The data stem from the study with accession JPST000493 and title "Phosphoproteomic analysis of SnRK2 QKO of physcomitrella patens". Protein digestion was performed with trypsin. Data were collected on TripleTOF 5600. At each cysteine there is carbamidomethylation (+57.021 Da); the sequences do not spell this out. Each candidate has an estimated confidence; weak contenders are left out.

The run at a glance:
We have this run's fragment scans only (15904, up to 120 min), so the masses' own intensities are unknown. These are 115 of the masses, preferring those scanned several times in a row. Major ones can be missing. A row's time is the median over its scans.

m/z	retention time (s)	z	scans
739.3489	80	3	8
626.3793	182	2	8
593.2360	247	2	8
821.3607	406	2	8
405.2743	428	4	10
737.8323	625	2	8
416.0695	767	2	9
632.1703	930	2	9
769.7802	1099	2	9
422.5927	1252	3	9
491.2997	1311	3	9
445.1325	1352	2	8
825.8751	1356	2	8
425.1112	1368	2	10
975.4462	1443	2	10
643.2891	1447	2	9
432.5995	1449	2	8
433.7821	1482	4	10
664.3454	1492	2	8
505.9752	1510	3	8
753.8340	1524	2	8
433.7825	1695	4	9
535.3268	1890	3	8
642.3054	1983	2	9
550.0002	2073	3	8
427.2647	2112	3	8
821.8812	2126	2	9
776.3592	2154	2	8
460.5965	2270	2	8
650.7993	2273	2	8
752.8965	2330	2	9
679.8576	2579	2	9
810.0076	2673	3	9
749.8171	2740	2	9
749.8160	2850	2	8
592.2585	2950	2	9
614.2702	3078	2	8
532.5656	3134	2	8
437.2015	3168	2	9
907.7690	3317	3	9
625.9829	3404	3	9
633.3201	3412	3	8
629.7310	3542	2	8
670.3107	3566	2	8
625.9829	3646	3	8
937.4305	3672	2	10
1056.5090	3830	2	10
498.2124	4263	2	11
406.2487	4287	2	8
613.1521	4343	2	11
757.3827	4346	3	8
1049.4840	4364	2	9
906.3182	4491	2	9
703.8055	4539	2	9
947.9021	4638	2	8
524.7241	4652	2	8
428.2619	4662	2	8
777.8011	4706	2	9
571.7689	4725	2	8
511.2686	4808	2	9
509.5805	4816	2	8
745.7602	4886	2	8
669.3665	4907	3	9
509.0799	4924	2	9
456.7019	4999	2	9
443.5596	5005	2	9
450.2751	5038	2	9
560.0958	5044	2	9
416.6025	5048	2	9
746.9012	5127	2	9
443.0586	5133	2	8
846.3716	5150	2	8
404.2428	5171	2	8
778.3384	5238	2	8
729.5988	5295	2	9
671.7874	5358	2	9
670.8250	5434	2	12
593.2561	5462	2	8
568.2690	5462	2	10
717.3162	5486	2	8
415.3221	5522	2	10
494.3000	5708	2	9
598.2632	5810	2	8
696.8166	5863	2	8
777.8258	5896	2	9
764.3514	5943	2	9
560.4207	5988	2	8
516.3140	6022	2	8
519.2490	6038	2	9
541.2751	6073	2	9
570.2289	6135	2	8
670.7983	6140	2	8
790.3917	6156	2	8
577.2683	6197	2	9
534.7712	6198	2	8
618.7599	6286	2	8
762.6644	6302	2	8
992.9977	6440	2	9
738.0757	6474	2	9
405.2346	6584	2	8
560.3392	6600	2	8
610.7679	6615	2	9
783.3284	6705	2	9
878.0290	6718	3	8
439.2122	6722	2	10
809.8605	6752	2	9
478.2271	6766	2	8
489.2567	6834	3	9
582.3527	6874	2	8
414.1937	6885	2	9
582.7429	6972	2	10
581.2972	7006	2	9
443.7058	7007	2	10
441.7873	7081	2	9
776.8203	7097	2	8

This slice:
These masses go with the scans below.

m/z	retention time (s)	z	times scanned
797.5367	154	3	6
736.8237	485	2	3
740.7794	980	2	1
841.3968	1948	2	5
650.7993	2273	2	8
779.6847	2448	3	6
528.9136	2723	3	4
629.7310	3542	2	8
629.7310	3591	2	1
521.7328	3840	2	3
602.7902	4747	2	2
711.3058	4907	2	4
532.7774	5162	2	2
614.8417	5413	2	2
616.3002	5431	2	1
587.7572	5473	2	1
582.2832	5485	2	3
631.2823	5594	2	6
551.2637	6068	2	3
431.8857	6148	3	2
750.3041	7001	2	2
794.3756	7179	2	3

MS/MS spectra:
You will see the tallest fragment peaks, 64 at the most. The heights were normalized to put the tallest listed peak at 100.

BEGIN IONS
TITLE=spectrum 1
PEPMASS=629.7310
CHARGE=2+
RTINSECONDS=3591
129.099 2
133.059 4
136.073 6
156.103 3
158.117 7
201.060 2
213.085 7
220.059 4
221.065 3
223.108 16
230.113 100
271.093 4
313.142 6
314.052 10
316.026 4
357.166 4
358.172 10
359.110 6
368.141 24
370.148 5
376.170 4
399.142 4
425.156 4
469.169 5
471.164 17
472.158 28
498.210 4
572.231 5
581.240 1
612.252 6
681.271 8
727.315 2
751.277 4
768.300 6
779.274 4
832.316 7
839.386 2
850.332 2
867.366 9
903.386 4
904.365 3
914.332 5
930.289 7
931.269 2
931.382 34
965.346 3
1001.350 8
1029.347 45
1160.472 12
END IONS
Fragment matches: {"133.059": "y1", "230.113": "y2", "727.315": "y6", "930.289": "b7", "1029.347": "b8", "213.085": "y2-NH3", "965.346": "b8-CH4SO", "223.108": "a2", "1001.350": "a8", "399.142": "int. NM[+15.9949]H", "498.210": "int. M[+15.9949]HNV", "136.073": "immonium Y"}
Candidate peptides:
* SYS[+79.9663]NM[+15.9949]HNVPN, doubtful, 25%
* S[+79.9663]YSNM[+15.9949]HNVPN, doubtful, 20%

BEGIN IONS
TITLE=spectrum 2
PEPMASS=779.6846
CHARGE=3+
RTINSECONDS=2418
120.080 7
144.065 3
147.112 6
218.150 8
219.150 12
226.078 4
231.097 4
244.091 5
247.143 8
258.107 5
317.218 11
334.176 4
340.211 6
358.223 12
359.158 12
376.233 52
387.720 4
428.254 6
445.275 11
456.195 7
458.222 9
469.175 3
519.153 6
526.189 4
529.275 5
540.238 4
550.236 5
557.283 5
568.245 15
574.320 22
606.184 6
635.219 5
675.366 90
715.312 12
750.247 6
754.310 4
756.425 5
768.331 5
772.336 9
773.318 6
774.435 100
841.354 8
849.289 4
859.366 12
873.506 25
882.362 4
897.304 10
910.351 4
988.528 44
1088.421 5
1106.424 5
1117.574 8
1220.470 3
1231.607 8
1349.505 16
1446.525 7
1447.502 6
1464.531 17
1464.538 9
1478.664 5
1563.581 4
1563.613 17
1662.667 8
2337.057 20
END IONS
Fragment matches: {"147.112": "y1", "218.150": "y2", "317.218": "y3", "445.275": "y4", "574.320": "y5", "675.366": "y6", "774.435": "y7", "387.720": "y7^2", "873.506": "y8", "988.528": "y9", "1117.574": "y10", "1231.607": "y11", "1478.664": "y13", "247.143": "b2", "334.176": "b3", "568.245": "b5", "715.312": "b6", "772.336": "b7", "859.366": "b8", "1106.424": "b10", "1220.470": "b11", "1349.505": "b12", "1464.538": "b13", "1563.613": "b14", "1662.667": "b15", "428.254": "y4-NH3", "756.425": "y7-H2O", "550.236": "b5-H2O", "841.354": "b8-H2O", "1088.421": "b10-H2O", "1446.525": "b13-H2O", "1447.502": "b13-NH3", "219.150": "a2", "231.097": "int. TE", "244.091": "int. NE", "258.107": "int. EQ", "359.158": "int. TEQ", "458.222": "int. VTEQ", "469.175": "int. FSSM[+15.9949]", "519.153": "int. CNED", "120.080": "immonium F"}
Candidate peptides:
* VFSSM[+15.9949]FGSSCNEDVVTEQVAK, confident, 99%

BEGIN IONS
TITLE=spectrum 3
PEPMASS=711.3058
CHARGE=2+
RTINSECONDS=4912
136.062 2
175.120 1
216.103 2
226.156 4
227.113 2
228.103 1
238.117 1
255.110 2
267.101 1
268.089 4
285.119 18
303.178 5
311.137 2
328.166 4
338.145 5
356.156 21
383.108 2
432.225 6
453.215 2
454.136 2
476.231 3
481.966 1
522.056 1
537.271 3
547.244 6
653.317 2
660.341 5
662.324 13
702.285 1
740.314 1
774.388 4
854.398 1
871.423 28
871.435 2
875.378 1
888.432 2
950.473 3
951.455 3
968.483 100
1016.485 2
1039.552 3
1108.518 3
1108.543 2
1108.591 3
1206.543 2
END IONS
Fragment matches: {"175.120": "y1", "303.178": "y2", "432.225": "y3", "547.244": "y4", "660.341": "y5", "774.388": "y6", "871.423": "y7", "968.483": "y8", "454.136": "b4", "875.378": "b8", "854.398": "y7-NH3", "950.473": "y8-H2O", "951.455": "y8-NH3", "476.231": "y8-NH3^2", "1108.543": "y10-H3PO4", "285.119": "b3-H3PO4", "356.156": "b4-H3PO4", "453.215": "b5-H3PO4", "662.324": "precursor-H3PO4^2", "537.271": "int. PPNLD"}
Candidate peptides:
* TNS[+79.9663]APPNLDEQR, fairly confident, 95%

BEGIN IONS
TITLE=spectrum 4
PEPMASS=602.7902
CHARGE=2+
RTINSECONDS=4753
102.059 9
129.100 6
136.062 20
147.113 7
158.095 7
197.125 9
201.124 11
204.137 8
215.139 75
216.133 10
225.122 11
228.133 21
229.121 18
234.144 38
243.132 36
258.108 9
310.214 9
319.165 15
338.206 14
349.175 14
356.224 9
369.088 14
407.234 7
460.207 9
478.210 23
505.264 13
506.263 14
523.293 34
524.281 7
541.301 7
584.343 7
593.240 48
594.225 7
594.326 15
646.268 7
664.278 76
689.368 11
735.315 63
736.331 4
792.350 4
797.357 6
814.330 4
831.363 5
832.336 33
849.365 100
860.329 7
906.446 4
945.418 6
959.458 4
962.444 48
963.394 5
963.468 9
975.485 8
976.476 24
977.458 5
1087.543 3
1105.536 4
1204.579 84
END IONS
Fragment matches: {"147.113": "y1", "234.144": "y2", "349.175": "y3", "478.210": "y4", "593.240": "y5", "664.278": "y6", "735.315": "y7", "849.365": "y8", "962.444": "y9", "243.132": "b2", "356.224": "b3", "541.301": "b5", "129.100": "y1-H2O", "216.133": "y2-H2O", "460.207": "y4-H2O", "646.268": "y6-H2O", "831.363": "y8-H2O", "832.336": "y8-NH3", "945.418": "y9-NH3", "225.122": "b2-H2O", "338.206": "b3-H2O", "523.293": "b5-H2O", "524.281": "b5-NH3", "594.326": "b6-H2O", "215.139": "a2", "228.133": "int. IN", "258.108": "int. AAD"}
Candidate peptides:
* ELINAADEDSK, confident, 99%

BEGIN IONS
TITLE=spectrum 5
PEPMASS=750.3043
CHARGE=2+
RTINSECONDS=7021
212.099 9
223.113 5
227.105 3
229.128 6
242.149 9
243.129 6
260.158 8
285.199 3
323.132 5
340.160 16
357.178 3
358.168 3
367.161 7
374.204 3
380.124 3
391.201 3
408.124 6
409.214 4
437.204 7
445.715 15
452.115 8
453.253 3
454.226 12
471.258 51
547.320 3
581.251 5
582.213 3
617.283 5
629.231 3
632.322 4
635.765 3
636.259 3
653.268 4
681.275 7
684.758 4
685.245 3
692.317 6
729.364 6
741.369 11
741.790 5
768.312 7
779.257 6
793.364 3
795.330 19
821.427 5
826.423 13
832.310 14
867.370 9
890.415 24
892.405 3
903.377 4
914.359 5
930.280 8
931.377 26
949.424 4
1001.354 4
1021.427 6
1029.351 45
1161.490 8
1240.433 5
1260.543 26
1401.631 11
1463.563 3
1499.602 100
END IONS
Fragment matches: {"260.158": "y2", "374.204": "y3", "471.258": "y4", "821.427": "y7", "930.280": "b7", "1029.351": "b8", "1240.433": "b10", "684.758": "b11^2", "242.149": "y2-H2O", "357.178": "y3-NH3", "454.226": "y4-NH3", "832.310": "b7-H3PO4", "931.377": "b8-H3PO4", "635.765": "b11-H3PO4^2", "1001.354": "a8", "741.790": "precursor-NH3^2", "1499.602": "precursor", "340.160": "int. PNQ"}
Candidate peptides:
* SYS[+79.9663]NM[+15.9949]HNVPNQL, tentative, 60%
* S[+79.9663]YSNM[+15.9949]HNVPNQL, tentative, 40%

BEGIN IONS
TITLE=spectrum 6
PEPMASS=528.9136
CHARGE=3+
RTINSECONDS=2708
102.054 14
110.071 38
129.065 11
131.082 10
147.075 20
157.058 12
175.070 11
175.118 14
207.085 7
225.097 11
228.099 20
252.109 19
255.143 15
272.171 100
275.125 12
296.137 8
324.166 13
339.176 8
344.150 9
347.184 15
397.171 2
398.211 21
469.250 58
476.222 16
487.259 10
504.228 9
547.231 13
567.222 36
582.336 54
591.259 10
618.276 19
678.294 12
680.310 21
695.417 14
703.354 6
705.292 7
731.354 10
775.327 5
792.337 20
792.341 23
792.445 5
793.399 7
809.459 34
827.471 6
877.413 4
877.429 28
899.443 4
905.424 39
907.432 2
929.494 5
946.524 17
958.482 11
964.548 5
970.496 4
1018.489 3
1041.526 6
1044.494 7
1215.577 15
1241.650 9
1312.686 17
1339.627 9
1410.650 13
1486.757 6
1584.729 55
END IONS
Fragment matches: {"175.118": "y1", "272.171": "y2", "567.222": "y5", "680.310": "y6", "793.399": "y7", "907.432": "y8", "1044.494": "y9", "1339.627": "y12", "1410.650": "y13", "175.070": "b2", "678.294": "b7", "792.337": "b8", "905.424": "b9", "1018.489": "b10", "255.143": "y2-NH3", "398.211": "y4-H3PO4", "469.250": "y5-H3PO4", "582.336": "y6-H3PO4", "695.417": "y7-H3PO4", "809.459": "y8-H3PO4", "946.524": "y9-H3PO4", "1241.650": "y12-H3PO4", "1312.686": "y13-H3PO4", "157.058": "b2-H2O", "228.099": "b3-H2O", "775.327": "b8-NH3", "1215.577": "b13-H3PO4", "147.075": "a2", "877.429": "a9", "1584.729": "precursor", "129.065": "int. AG", "225.097": "int. SH", "252.109": "int. HN", "275.125": "int. HH", "296.137": "int. ASH", "110.071": "immonium H"}
Candidate peptides:
* SSAASHHNIIAGS[+79.9663]PR, confident, 99%

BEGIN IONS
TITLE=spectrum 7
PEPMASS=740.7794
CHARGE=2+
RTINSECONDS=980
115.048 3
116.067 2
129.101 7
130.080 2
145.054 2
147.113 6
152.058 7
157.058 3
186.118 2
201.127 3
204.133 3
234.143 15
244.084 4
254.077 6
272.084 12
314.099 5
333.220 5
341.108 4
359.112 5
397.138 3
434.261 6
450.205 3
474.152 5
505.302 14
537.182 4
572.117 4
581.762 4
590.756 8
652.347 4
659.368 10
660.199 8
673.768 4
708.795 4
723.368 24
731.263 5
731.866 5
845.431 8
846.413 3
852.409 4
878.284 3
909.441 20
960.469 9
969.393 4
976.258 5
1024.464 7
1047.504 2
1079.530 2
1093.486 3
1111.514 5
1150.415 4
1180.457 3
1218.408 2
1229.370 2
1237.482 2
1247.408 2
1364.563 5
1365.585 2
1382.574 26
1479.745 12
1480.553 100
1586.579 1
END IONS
Fragment matches: {"147.113": "y1", "234.143": "y2", "434.261": "y4", "505.302": "y5", "723.368": "y7", "852.409": "y8", "909.441": "y9", "1024.464": "y10", "1111.514": "y11", "572.117": "b5", "976.258": "b9", "1247.408": "b12", "129.101": "y1-H2O", "659.368": "y7-CH4SO", "845.431": "y9-CH4SO", "1093.486": "y11-H2O", "590.756": "y12-H3PO4^2", "272.084": "b3-H3PO4", "474.152": "b5-H3PO4", "660.199": "b7-H3PO4", "878.284": "b9-H3PO4", "1480.553": "precursor"}
Candidate peptides:
* SDS[+79.9663]SDGEAM[+15.9949]ATVSK, tentative, 55%
* SDSS[+79.9663]DGEAM[+15.9949]ATVSK, tentative, 40%
* S[+79.9663]DSSDGEAM[+15.9949]ATVSK, doubtful, 5%

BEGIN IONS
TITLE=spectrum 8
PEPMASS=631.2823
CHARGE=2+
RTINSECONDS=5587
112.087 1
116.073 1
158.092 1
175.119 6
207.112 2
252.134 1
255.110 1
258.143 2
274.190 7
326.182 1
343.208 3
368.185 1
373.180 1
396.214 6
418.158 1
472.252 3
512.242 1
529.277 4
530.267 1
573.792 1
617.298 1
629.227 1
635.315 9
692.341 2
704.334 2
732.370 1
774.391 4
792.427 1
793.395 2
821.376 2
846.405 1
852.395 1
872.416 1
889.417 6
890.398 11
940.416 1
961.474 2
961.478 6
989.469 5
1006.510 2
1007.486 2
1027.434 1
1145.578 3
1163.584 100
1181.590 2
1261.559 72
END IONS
Fragment matches: {"175.119": "y1", "274.190": "y2", "258.143": "b3", "529.277": "b5", "692.341": "b6", "821.376": "b7", "158.092": "y1-NH3", "343.208": "y3-H3PO4", "472.252": "y4-H3PO4", "635.315": "y5-H3PO4", "396.214": "y6-H3PO4^2", "512.242": "b5-NH3", "890.398": "b8-H3PO4", "989.469": "b9-H3PO4", "1261.559": "precursor", "112.087": "immonium R-NH3"}
Candidate peptides:
* SGLDRYES[+79.9663]VR, confident, 99%

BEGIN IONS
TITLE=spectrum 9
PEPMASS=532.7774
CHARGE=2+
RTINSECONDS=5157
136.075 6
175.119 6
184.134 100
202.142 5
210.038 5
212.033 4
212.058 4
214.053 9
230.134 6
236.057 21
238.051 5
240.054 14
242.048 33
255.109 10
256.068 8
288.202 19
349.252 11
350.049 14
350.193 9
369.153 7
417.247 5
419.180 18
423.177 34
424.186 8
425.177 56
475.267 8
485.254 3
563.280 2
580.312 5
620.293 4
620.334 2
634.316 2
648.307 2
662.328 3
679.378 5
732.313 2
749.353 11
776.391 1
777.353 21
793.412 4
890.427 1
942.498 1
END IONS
Fragment matches: {"175.119": "y1", "288.202": "y2", "417.247": "y3", "580.312": "y4", "679.378": "y5", "793.412": "y6", "475.267": "y7^2", "485.254": "b4", "648.307": "b5", "777.353": "b6", "890.427": "b7", "563.280": "y4-NH3", "776.391": "y6-NH3", "255.109": "b2-NH3", "369.153": "b3-NH3", "136.075": "immonium Y"}
Candidate peptides:
* DRNVYELR, confident, 99%

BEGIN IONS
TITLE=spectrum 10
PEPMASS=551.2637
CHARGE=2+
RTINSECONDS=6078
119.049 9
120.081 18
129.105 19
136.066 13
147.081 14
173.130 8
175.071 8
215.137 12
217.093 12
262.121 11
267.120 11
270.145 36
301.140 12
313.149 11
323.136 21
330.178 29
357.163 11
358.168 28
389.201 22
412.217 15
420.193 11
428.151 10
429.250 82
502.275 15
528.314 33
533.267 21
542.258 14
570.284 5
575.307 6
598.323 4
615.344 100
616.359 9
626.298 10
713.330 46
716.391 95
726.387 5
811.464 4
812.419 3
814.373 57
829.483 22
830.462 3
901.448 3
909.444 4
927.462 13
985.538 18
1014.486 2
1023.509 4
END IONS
Fragment matches: {"428.151": "y3", "626.298": "y5", "713.330": "y6", "357.163": "y6^2", "814.373": "y7", "927.462": "y8", "1014.486": "y9", "175.071": "b2", "389.201": "b4", "575.307": "b6", "330.178": "y3-H3PO4", "429.250": "y4-H3PO4", "528.314": "y5-H3PO4", "615.344": "y6-H3PO4", "716.391": "y7-H3PO4", "829.483": "y8-H3PO4", "909.444": "y8-H2O", "270.145": "b3-H2O", "502.275": "precursor-H3PO4^2", "542.258": "precursor-H2O^2"}
Candidate peptides:
* SSLTSVVS[+79.9663]NK, confident, 99%

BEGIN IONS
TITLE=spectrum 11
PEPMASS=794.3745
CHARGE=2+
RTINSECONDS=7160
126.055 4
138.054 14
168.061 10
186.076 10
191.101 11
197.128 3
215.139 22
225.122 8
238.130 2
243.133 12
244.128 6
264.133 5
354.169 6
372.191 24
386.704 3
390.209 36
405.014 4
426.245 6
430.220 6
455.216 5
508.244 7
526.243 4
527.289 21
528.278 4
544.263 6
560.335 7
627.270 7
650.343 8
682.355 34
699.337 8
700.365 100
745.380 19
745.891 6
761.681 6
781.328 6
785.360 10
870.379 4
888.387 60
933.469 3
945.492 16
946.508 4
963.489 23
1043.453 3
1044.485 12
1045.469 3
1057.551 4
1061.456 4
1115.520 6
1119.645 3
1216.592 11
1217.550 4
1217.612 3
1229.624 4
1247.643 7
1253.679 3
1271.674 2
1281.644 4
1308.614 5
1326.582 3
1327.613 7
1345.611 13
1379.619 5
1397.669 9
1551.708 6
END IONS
Fragment matches: {"191.101": "y2", "527.289": "y6", "888.387": "y9", "1044.485": "y10", "1115.520": "y11", "1216.592": "y12", "1345.611": "y13", "243.133": "b2", "544.263": "b5", "700.365": "b6", "1061.456": "b9", "1397.669": "b13", "699.337": "b13^2", "244.128": "y3-H2O", "870.379": "y9-H2O", "946.508": "y10-H3PO4", "1247.643": "y13-H3PO4", "1327.613": "y13-H2O", "225.122": "b2-H2O", "354.169": "b3-H2O", "455.216": "b4-H2O", "526.243": "b5-H2O", "682.355": "b6-H2O", "390.209": "b7-H2O^2", "963.489": "b9-H3PO4", "1043.453": "b9-H2O", "1308.614": "b12-H2O", "1379.619": "b13-H2O", "650.343": "b13-H3PO4^2", "215.139": "a2", "745.380": "precursor-H3PO4^2", "785.360": "precursor-H2O^2", "426.245": "int. TARP"}
Candidate peptides:
* ELETARPPS[+79.9663]PPAATA, confident, 99%

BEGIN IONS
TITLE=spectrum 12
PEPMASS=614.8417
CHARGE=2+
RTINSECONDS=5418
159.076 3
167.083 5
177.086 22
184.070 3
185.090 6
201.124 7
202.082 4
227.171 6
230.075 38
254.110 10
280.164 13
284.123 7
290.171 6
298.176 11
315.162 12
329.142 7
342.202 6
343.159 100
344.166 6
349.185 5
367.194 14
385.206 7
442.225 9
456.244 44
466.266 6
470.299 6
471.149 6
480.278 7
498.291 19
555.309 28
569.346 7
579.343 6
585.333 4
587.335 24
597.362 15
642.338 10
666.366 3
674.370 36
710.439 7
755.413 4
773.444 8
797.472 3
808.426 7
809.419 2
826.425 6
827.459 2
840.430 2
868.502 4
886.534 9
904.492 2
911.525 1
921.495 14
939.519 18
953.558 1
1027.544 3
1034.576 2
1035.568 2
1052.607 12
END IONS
Fragment matches: {"177.086": "y2", "290.171": "y3", "587.335": "y6", "674.370": "y7", "773.444": "y8", "886.534": "y9", "230.075": "b2", "343.159": "b3", "456.244": "b4", "555.309": "b5", "642.338": "b6", "826.425": "b8", "939.519": "b9", "1052.607": "b10", "159.076": "y2-H2O", "868.502": "y9-H2O", "808.426": "b8-H2O", "809.419": "b8-NH3", "921.495": "b9-H2O", "1034.576": "b10-H2O", "1035.568": "b10-NH3", "202.082": "a2", "315.162": "a3", "167.083": "int. SP-H2O", "185.090": "int. SP", "201.124": "int. SI", "280.164": "int. PSI-H2O", "298.176": "int. PSI", "342.202": "int. DII", "385.206": "int. SPSI", "498.291": "int. PSILS"}
Candidate peptides:
* NDIIVSPSILSA, confident, 99%

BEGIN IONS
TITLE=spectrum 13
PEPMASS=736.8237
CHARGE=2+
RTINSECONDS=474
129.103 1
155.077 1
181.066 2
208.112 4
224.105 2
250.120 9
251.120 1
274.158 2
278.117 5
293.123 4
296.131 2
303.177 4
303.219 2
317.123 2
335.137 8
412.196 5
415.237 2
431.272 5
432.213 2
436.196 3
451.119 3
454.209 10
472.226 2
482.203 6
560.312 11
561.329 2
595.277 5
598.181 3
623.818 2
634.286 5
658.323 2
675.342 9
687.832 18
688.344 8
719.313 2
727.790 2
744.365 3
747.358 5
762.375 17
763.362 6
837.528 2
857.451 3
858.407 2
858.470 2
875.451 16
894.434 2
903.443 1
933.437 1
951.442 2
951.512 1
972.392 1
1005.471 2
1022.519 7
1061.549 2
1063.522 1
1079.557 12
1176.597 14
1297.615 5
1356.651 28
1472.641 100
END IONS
Fragment matches: {"303.219": "y2", "431.272": "y3", "560.312": "y4", "675.342": "y5", "762.375": "y6", "875.451": "y7", "1022.519": "y8", "1079.557": "y9", "1176.597": "y10", "451.119": "b4", "598.181": "b5", "129.103": "y1-H2O", "658.323": "y5-NH3", "744.365": "y6-H2O", "857.451": "y7-H2O", "1061.549": "y9-H2O", "687.832": "precursor-H3PO4^2", "1472.641": "precursor"}
Candidate peptides:
* [+42.0106]-SS[+79.9663]PGFLSDEQRK, leaning, 80%
* [+42.0106]-S[+79.9663]SPGFLSDEQRK, doubtful, 15%

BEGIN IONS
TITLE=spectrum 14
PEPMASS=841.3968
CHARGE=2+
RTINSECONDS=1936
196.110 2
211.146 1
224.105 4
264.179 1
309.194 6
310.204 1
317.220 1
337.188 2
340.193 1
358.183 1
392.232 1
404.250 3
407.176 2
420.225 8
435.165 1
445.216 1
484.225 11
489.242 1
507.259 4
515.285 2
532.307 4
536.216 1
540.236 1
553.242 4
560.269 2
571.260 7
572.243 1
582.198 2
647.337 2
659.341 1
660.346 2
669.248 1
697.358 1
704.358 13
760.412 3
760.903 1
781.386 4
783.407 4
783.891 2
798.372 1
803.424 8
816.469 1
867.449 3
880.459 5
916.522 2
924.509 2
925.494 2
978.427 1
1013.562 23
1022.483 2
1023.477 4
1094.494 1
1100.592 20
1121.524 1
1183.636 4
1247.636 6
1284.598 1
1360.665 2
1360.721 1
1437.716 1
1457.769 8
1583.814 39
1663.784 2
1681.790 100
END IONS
Fragment matches: {"317.220": "y3", "404.250": "y4", "532.307": "y5", "647.337": "y6", "704.358": "y7", "803.424": "y8", "916.522": "y9", "1013.562": "y10", "1100.592": "y11", "1247.636": "y12", "1360.721": "y13", "1457.769": "y14", "435.165": "b4", "582.198": "b5", "978.427": "b9", "515.285": "y5-NH3", "1183.636": "y12-CH4SO", "224.105": "b3-H3PO4", "337.188": "b4-H3PO4", "484.225": "b5-H3PO4", "571.260": "b6-H3PO4", "781.386": "b8-H3PO4", "880.459": "b9-H3PO4", "1437.716": "b15-H3PO4", "1681.790": "precursor", "358.183": "int. PLM[+15.9949]", "445.216": "int. PLM[+15.9949]S"}
Candidate peptides:
* GS[+79.9663]PLM[+15.9949]SPLVGDQSGIK, confident, 99%

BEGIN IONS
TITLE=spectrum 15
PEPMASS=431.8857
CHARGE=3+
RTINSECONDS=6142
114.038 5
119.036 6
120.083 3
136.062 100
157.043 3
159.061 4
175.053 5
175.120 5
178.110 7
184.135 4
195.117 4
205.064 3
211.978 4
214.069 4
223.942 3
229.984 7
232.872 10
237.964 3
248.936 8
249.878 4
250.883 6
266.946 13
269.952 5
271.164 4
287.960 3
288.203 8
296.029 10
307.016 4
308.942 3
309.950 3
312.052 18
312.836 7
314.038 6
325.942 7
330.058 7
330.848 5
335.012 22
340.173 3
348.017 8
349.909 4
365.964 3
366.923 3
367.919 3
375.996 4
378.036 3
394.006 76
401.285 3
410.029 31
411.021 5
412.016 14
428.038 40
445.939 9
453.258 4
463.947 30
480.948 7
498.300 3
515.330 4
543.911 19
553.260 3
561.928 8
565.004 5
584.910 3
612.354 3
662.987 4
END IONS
Fragment matches: {"175.120": "y1", "288.203": "y2", "401.285": "y3", "515.330": "y4", "498.300": "y4-NH3", "612.354": "y5-NH3", "340.173": "b3-H3PO4", "453.258": "b4-H3PO4"}
Candidate peptides:
* NRS[+79.9663]LNNNLLR, fairly confident, 90%

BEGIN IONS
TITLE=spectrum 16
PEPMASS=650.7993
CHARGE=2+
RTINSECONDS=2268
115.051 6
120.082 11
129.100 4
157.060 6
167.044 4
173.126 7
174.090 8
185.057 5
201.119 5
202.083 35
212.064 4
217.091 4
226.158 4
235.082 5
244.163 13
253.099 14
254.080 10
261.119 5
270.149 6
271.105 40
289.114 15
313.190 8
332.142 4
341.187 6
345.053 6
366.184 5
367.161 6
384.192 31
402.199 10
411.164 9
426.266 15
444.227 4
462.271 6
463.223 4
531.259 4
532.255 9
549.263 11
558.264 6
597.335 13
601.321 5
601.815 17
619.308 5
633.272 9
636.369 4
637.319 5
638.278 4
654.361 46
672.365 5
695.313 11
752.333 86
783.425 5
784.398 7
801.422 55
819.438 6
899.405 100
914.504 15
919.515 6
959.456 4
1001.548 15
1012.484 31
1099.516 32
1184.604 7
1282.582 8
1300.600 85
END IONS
Fragment matches: {"244.163": "y2", "411.164": "y3", "695.313": "y6", "752.333": "y7", "899.405": "y8", "1012.484": "y9", "1099.516": "y10", "202.083": "b2", "289.114": "b3", "402.199": "b4", "549.263": "b5", "129.100": "y1-H2O", "313.190": "y3-H3PO4", "426.266": "y4-H3PO4", "597.335": "y6-H3PO4", "654.361": "y7-H3PO4", "801.422": "y8-H3PO4", "914.504": "y9-H3PO4", "1001.548": "y10-H3PO4", "185.057": "b2-NH3", "271.105": "b3-H2O", "384.192": "b4-H2O", "531.259": "b5-H2O", "959.456": "b10-H3PO4", "174.090": "a2", "261.119": "a3", "601.815": "precursor-H3PO4^2", "115.051": "int. GG", "120.082": "immonium F"}
Candidate peptides:
* NSSLFGGNLS[+79.9663]PK, confident, 99%

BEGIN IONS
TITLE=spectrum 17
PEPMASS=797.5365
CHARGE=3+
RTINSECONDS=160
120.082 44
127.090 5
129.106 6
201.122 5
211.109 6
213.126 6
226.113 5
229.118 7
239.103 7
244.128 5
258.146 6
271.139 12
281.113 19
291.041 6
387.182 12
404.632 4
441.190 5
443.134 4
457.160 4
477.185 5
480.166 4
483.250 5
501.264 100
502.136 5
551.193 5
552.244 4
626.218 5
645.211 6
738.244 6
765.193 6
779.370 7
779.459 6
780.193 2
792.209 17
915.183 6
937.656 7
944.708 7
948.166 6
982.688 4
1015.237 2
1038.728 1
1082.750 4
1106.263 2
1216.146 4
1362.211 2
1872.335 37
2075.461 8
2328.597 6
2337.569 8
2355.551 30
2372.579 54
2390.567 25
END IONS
Fragment matches: -
Candidate peptides: no peptide assigned

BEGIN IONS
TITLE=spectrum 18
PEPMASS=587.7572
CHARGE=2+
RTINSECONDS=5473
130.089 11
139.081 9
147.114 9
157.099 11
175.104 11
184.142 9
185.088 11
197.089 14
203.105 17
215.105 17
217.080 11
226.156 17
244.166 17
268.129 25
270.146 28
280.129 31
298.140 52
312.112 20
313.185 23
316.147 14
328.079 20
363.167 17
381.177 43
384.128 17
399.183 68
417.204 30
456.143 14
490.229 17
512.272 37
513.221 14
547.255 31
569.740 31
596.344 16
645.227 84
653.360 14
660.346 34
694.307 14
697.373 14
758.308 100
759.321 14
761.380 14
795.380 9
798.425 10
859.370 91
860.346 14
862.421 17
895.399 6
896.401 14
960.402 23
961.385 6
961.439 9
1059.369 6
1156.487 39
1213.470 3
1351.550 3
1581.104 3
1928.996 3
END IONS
Fragment matches: {"147.114": "y1", "244.166": "y2", "645.227": "y5", "758.308": "y6", "859.370": "y7", "960.402": "y8", "215.105": "b2", "316.147": "b3", "417.204": "b4", "226.156": "y2-H2O", "313.185": "y3-H3PO4", "547.255": "y5-H3PO4", "660.346": "y6-H3PO4", "761.380": "y7-H3PO4", "862.421": "y8-H3PO4", "197.089": "b2-H2O", "298.140": "b3-H2O", "399.183": "b4-H2O", "512.272": "b5-H2O", "203.105": "int. TT"}
Candidate peptides:
* [+42.0106]-ATTTLSM[+15.9949]S[+79.9663]PK, confident, 99%

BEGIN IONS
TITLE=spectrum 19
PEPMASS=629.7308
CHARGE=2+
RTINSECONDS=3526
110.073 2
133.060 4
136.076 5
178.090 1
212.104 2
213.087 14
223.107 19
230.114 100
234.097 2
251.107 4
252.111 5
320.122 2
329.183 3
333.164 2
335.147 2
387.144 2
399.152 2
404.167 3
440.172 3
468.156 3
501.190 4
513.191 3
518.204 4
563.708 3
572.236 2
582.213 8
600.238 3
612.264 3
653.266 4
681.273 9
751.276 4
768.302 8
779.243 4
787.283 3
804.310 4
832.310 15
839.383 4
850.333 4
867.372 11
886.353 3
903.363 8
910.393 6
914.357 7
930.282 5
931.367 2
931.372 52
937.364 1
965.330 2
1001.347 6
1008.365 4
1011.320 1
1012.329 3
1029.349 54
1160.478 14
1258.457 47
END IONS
Fragment matches: {"133.060": "y1", "230.114": "y2", "329.183": "y3", "1008.365": "y8", "251.107": "b2", "930.282": "b7", "1029.349": "b8", "563.708": "b9^2", "212.104": "y2-H2O", "213.087": "y2-NH3", "910.393": "y8-H3PO4", "320.122": "b3-H3PO4", "832.310": "b7-H3PO4", "931.372": "b8-H3PO4", "1012.329": "b8-NH3", "223.107": "a2", "1258.457": "precursor", "252.111": "int. HN", "513.191": "int. NM[+15.9949]HN", "110.073": "immonium H", "136.076": "immonium Y"}
Candidate peptides:
* SYS[+79.9663]NM[+15.9949]HNVPN, confident, 98%

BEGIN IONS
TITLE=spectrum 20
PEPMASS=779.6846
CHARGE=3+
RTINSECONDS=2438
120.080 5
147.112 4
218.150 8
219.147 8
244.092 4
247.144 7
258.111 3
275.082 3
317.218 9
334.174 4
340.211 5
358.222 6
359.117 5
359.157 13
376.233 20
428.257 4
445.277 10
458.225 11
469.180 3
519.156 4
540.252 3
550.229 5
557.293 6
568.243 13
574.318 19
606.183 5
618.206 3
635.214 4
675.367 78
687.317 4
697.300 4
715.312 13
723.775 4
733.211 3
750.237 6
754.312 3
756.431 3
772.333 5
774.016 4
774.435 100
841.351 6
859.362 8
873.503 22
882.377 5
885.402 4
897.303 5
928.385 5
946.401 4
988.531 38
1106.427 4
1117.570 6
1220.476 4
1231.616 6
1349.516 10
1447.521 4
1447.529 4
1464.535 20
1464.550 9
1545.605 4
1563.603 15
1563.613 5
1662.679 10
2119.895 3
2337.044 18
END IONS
The same precursor as scan 2 and at about the same time. The peaks in common include that scan's y4, y5, y6, y7, y8, y9, y10 and y11.
Fragment matches: {"147.112": "y1", "218.150": "y2", "317.218": "y3", "445.277": "y4", "574.318": "y5", "675.367": "y6", "774.435": "y7", "873.503": "y8", "988.531": "y9", "1117.570": "y10", "1231.616": "y11", "885.402": "y16^2", "247.144": "b2", "334.174": "b3", "568.243": "b5", "715.312": "b6", "772.333": "b7", "859.362": "b8", "946.401": "b9", "1106.427": "b10", "1220.476": "b11", "1349.516": "b12", "1464.535": "b13", "1563.613": "b14", "1662.679": "b15", "2119.895": "b19", "557.293": "y5-NH3", "756.431": "y7-H2O", "687.317": "y12-H2O^2", "550.229": "b5-H2O", "697.300": "b6-H2O", "841.351": "b8-H2O", "928.385": "b9-H2O", "1447.521": "b13-NH3", "1545.605": "b14-H2O", "219.147": "a2", "540.252": "a5", "2337.044": "precursor", "244.092": "int. NE", "258.111": "int. EQ", "275.082": "int. CN", "359.117": "int. NED", "359.157": "int. TEQ", "458.225": "int. VTEQ", "120.080": "immonium F"}
Candidate peptides:
* VFSSM[+15.9949]FGSSCNEDVVTEQVAK, confident, 99%

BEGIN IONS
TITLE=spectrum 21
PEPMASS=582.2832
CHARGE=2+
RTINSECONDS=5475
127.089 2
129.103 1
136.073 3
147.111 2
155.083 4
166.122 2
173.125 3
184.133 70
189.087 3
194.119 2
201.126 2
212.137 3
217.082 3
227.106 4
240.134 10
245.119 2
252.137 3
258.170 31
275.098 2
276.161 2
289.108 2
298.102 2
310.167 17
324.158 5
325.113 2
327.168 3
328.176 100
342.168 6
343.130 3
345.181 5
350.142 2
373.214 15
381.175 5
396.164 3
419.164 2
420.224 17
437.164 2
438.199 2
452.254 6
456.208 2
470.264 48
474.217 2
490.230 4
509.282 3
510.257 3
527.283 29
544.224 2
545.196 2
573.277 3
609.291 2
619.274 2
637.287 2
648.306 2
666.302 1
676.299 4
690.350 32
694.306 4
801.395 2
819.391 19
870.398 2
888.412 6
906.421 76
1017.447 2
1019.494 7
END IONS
Fragment matches: {"147.111": "y1", "373.214": "y3", "470.264": "y4", "527.283": "y5", "690.350": "y6", "819.391": "y7", "906.421": "y8", "1019.494": "y9", "510.257": "y9^2", "345.181": "b4", "474.217": "b5", "637.287": "b6", "694.306": "b7", "888.412": "b9", "1017.447": "b10", "129.103": "y1-H2O", "452.254": "y4-H2O", "509.282": "y5-H2O", "240.134": "b3-H2O", "327.168": "b4-H2O", "456.208": "b5-H2O", "619.274": "b6-H2O", "676.299": "b7-H2O", "870.398": "b9-H2O", "609.291": "a6", "573.277": "precursor-H2O^2", "127.089": "int. GP-CO", "155.083": "int. GP", "189.087": "int. SE-CO", "217.082": "int. SE", "252.137": "int. GPP", "324.158": "int. PPE", "381.175": "int. GPPE", "136.073": "immonium Y"}
Candidate peptides:
* GSISEYGPPEK, confident, 99%

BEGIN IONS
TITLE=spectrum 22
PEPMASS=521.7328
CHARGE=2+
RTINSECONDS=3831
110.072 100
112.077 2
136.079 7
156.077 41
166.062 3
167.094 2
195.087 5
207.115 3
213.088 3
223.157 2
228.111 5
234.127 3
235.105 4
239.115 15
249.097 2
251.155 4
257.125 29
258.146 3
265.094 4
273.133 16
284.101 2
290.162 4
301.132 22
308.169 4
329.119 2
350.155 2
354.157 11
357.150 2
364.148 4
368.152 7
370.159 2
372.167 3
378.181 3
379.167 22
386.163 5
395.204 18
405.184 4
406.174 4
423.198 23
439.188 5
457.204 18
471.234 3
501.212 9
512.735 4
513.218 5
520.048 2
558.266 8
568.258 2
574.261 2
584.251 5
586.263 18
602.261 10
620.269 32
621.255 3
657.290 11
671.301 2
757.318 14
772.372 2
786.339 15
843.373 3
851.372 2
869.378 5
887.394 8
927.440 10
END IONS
Fragment matches: {"156.077": "y1", "257.125": "y2", "386.163": "y3", "457.204": "y4", "620.269": "y5", "757.318": "y6", "379.167": "y6^2", "927.440": "y8", "423.198": "b4", "586.263": "b5", "657.290": "b6", "786.339": "b7", "887.394": "b8", "239.115": "y2-H2O", "368.152": "y3-H2O", "439.188": "y4-H2O", "602.261": "y5-H2O", "370.159": "y6-H2O^2", "405.184": "b4-H2O", "568.258": "b5-H2O", "869.378": "b8-H2O", "258.146": "a3", "395.204": "a4", "558.266": "a5", "512.735": "precursor-H2O^2", "513.218": "precursor-NH3^2", "207.115": "int. YA-CO", "235.105": "int. YA", "273.133": "int. HY-CO", "301.132": "int. HY", "364.148": "int. YAE", "372.167": "int. HYA", "471.234": "int. GLHY", "501.212": "int. HYAE", "110.072": "immonium H"}
Candidate peptides:
* DGLHYAETH, confident, 99%

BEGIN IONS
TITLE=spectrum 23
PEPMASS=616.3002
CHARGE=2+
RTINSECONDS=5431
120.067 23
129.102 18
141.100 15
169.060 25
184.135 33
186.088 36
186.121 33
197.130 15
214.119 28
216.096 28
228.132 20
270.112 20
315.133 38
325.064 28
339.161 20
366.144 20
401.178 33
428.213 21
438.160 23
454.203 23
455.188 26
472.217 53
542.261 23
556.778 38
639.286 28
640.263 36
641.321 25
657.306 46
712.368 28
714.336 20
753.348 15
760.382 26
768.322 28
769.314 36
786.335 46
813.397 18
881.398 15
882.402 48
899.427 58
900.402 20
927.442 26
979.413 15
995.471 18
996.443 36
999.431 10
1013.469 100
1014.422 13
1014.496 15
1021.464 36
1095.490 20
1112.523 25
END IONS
Fragment matches: {"120.067": "y1", "760.382": "y7", "186.088": "b2", "401.178": "b4", "472.217": "b5", "657.306": "b7", "786.335": "b8", "899.427": "b9", "1013.469": "b10", "1112.523": "b11", "813.397": "y8-H2O", "169.060": "b2-NH3", "454.203": "b5-H2O", "455.188": "b5-NH3", "639.286": "b7-H2O", "640.263": "b7-NH3", "768.322": "b8-H2O", "769.314": "b8-NH3", "881.398": "b9-H2O", "882.402": "b9-NH3", "995.471": "b10-H2O", "996.443": "b10-NH3", "1095.490": "b11-NH3", "214.119": "int. NV", "315.133": "int. GQE", "428.213": "int. GQEI"}
Candidate peptides:
* GQNTAGQEINVT, confident, 98%

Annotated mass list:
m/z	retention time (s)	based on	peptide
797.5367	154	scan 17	no label
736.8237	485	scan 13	[+42.0106]-SS[+79.9663]PGFLSDEQRK (site uncertain)
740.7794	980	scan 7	SDS[+79.9663]SDGEAM[+15.9949]ATVSK (site uncertain)
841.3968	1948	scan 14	GS[+79.9663]PLM[+15.9949]SPLVGDQSGIK
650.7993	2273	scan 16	NSSLFGGNLS[+79.9663]PK
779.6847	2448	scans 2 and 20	VFSSM[+15.9949]FGSSCNEDVVTEQVAK
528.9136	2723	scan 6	SSAASHHNIIAGS[+79.9663]PR
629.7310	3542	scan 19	SYS[+79.9663]NM[+15.9949]HNVPN
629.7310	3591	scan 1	SYS[+79.9663]NM[+15.9949]HNVPN (only a guess)
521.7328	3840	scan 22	DGLHYAETH
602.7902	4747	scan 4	ELINAADEDSK
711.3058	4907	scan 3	TNS[+79.9663]APPNLDEQR
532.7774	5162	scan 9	DRNVYELR
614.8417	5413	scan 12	NDIIVSPSILSA
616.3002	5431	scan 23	GQNTAGQEINVT
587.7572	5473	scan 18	[+42.0106]-ATTTLSM[+15.9949]S[+79.9663]PK
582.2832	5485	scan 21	GSISEYGPPEK
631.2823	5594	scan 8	SGLDRYES[+79.9663]VR
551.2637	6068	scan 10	SSLTSVVS[+79.9663]NK
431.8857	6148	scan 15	NRS[+79.9663]LNNNLLR
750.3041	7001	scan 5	SYS[+79.9663]NM[+15.9949]HNVPNQL (site uncertain)
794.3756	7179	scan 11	ELETARPPS[+79.9663]PPAATA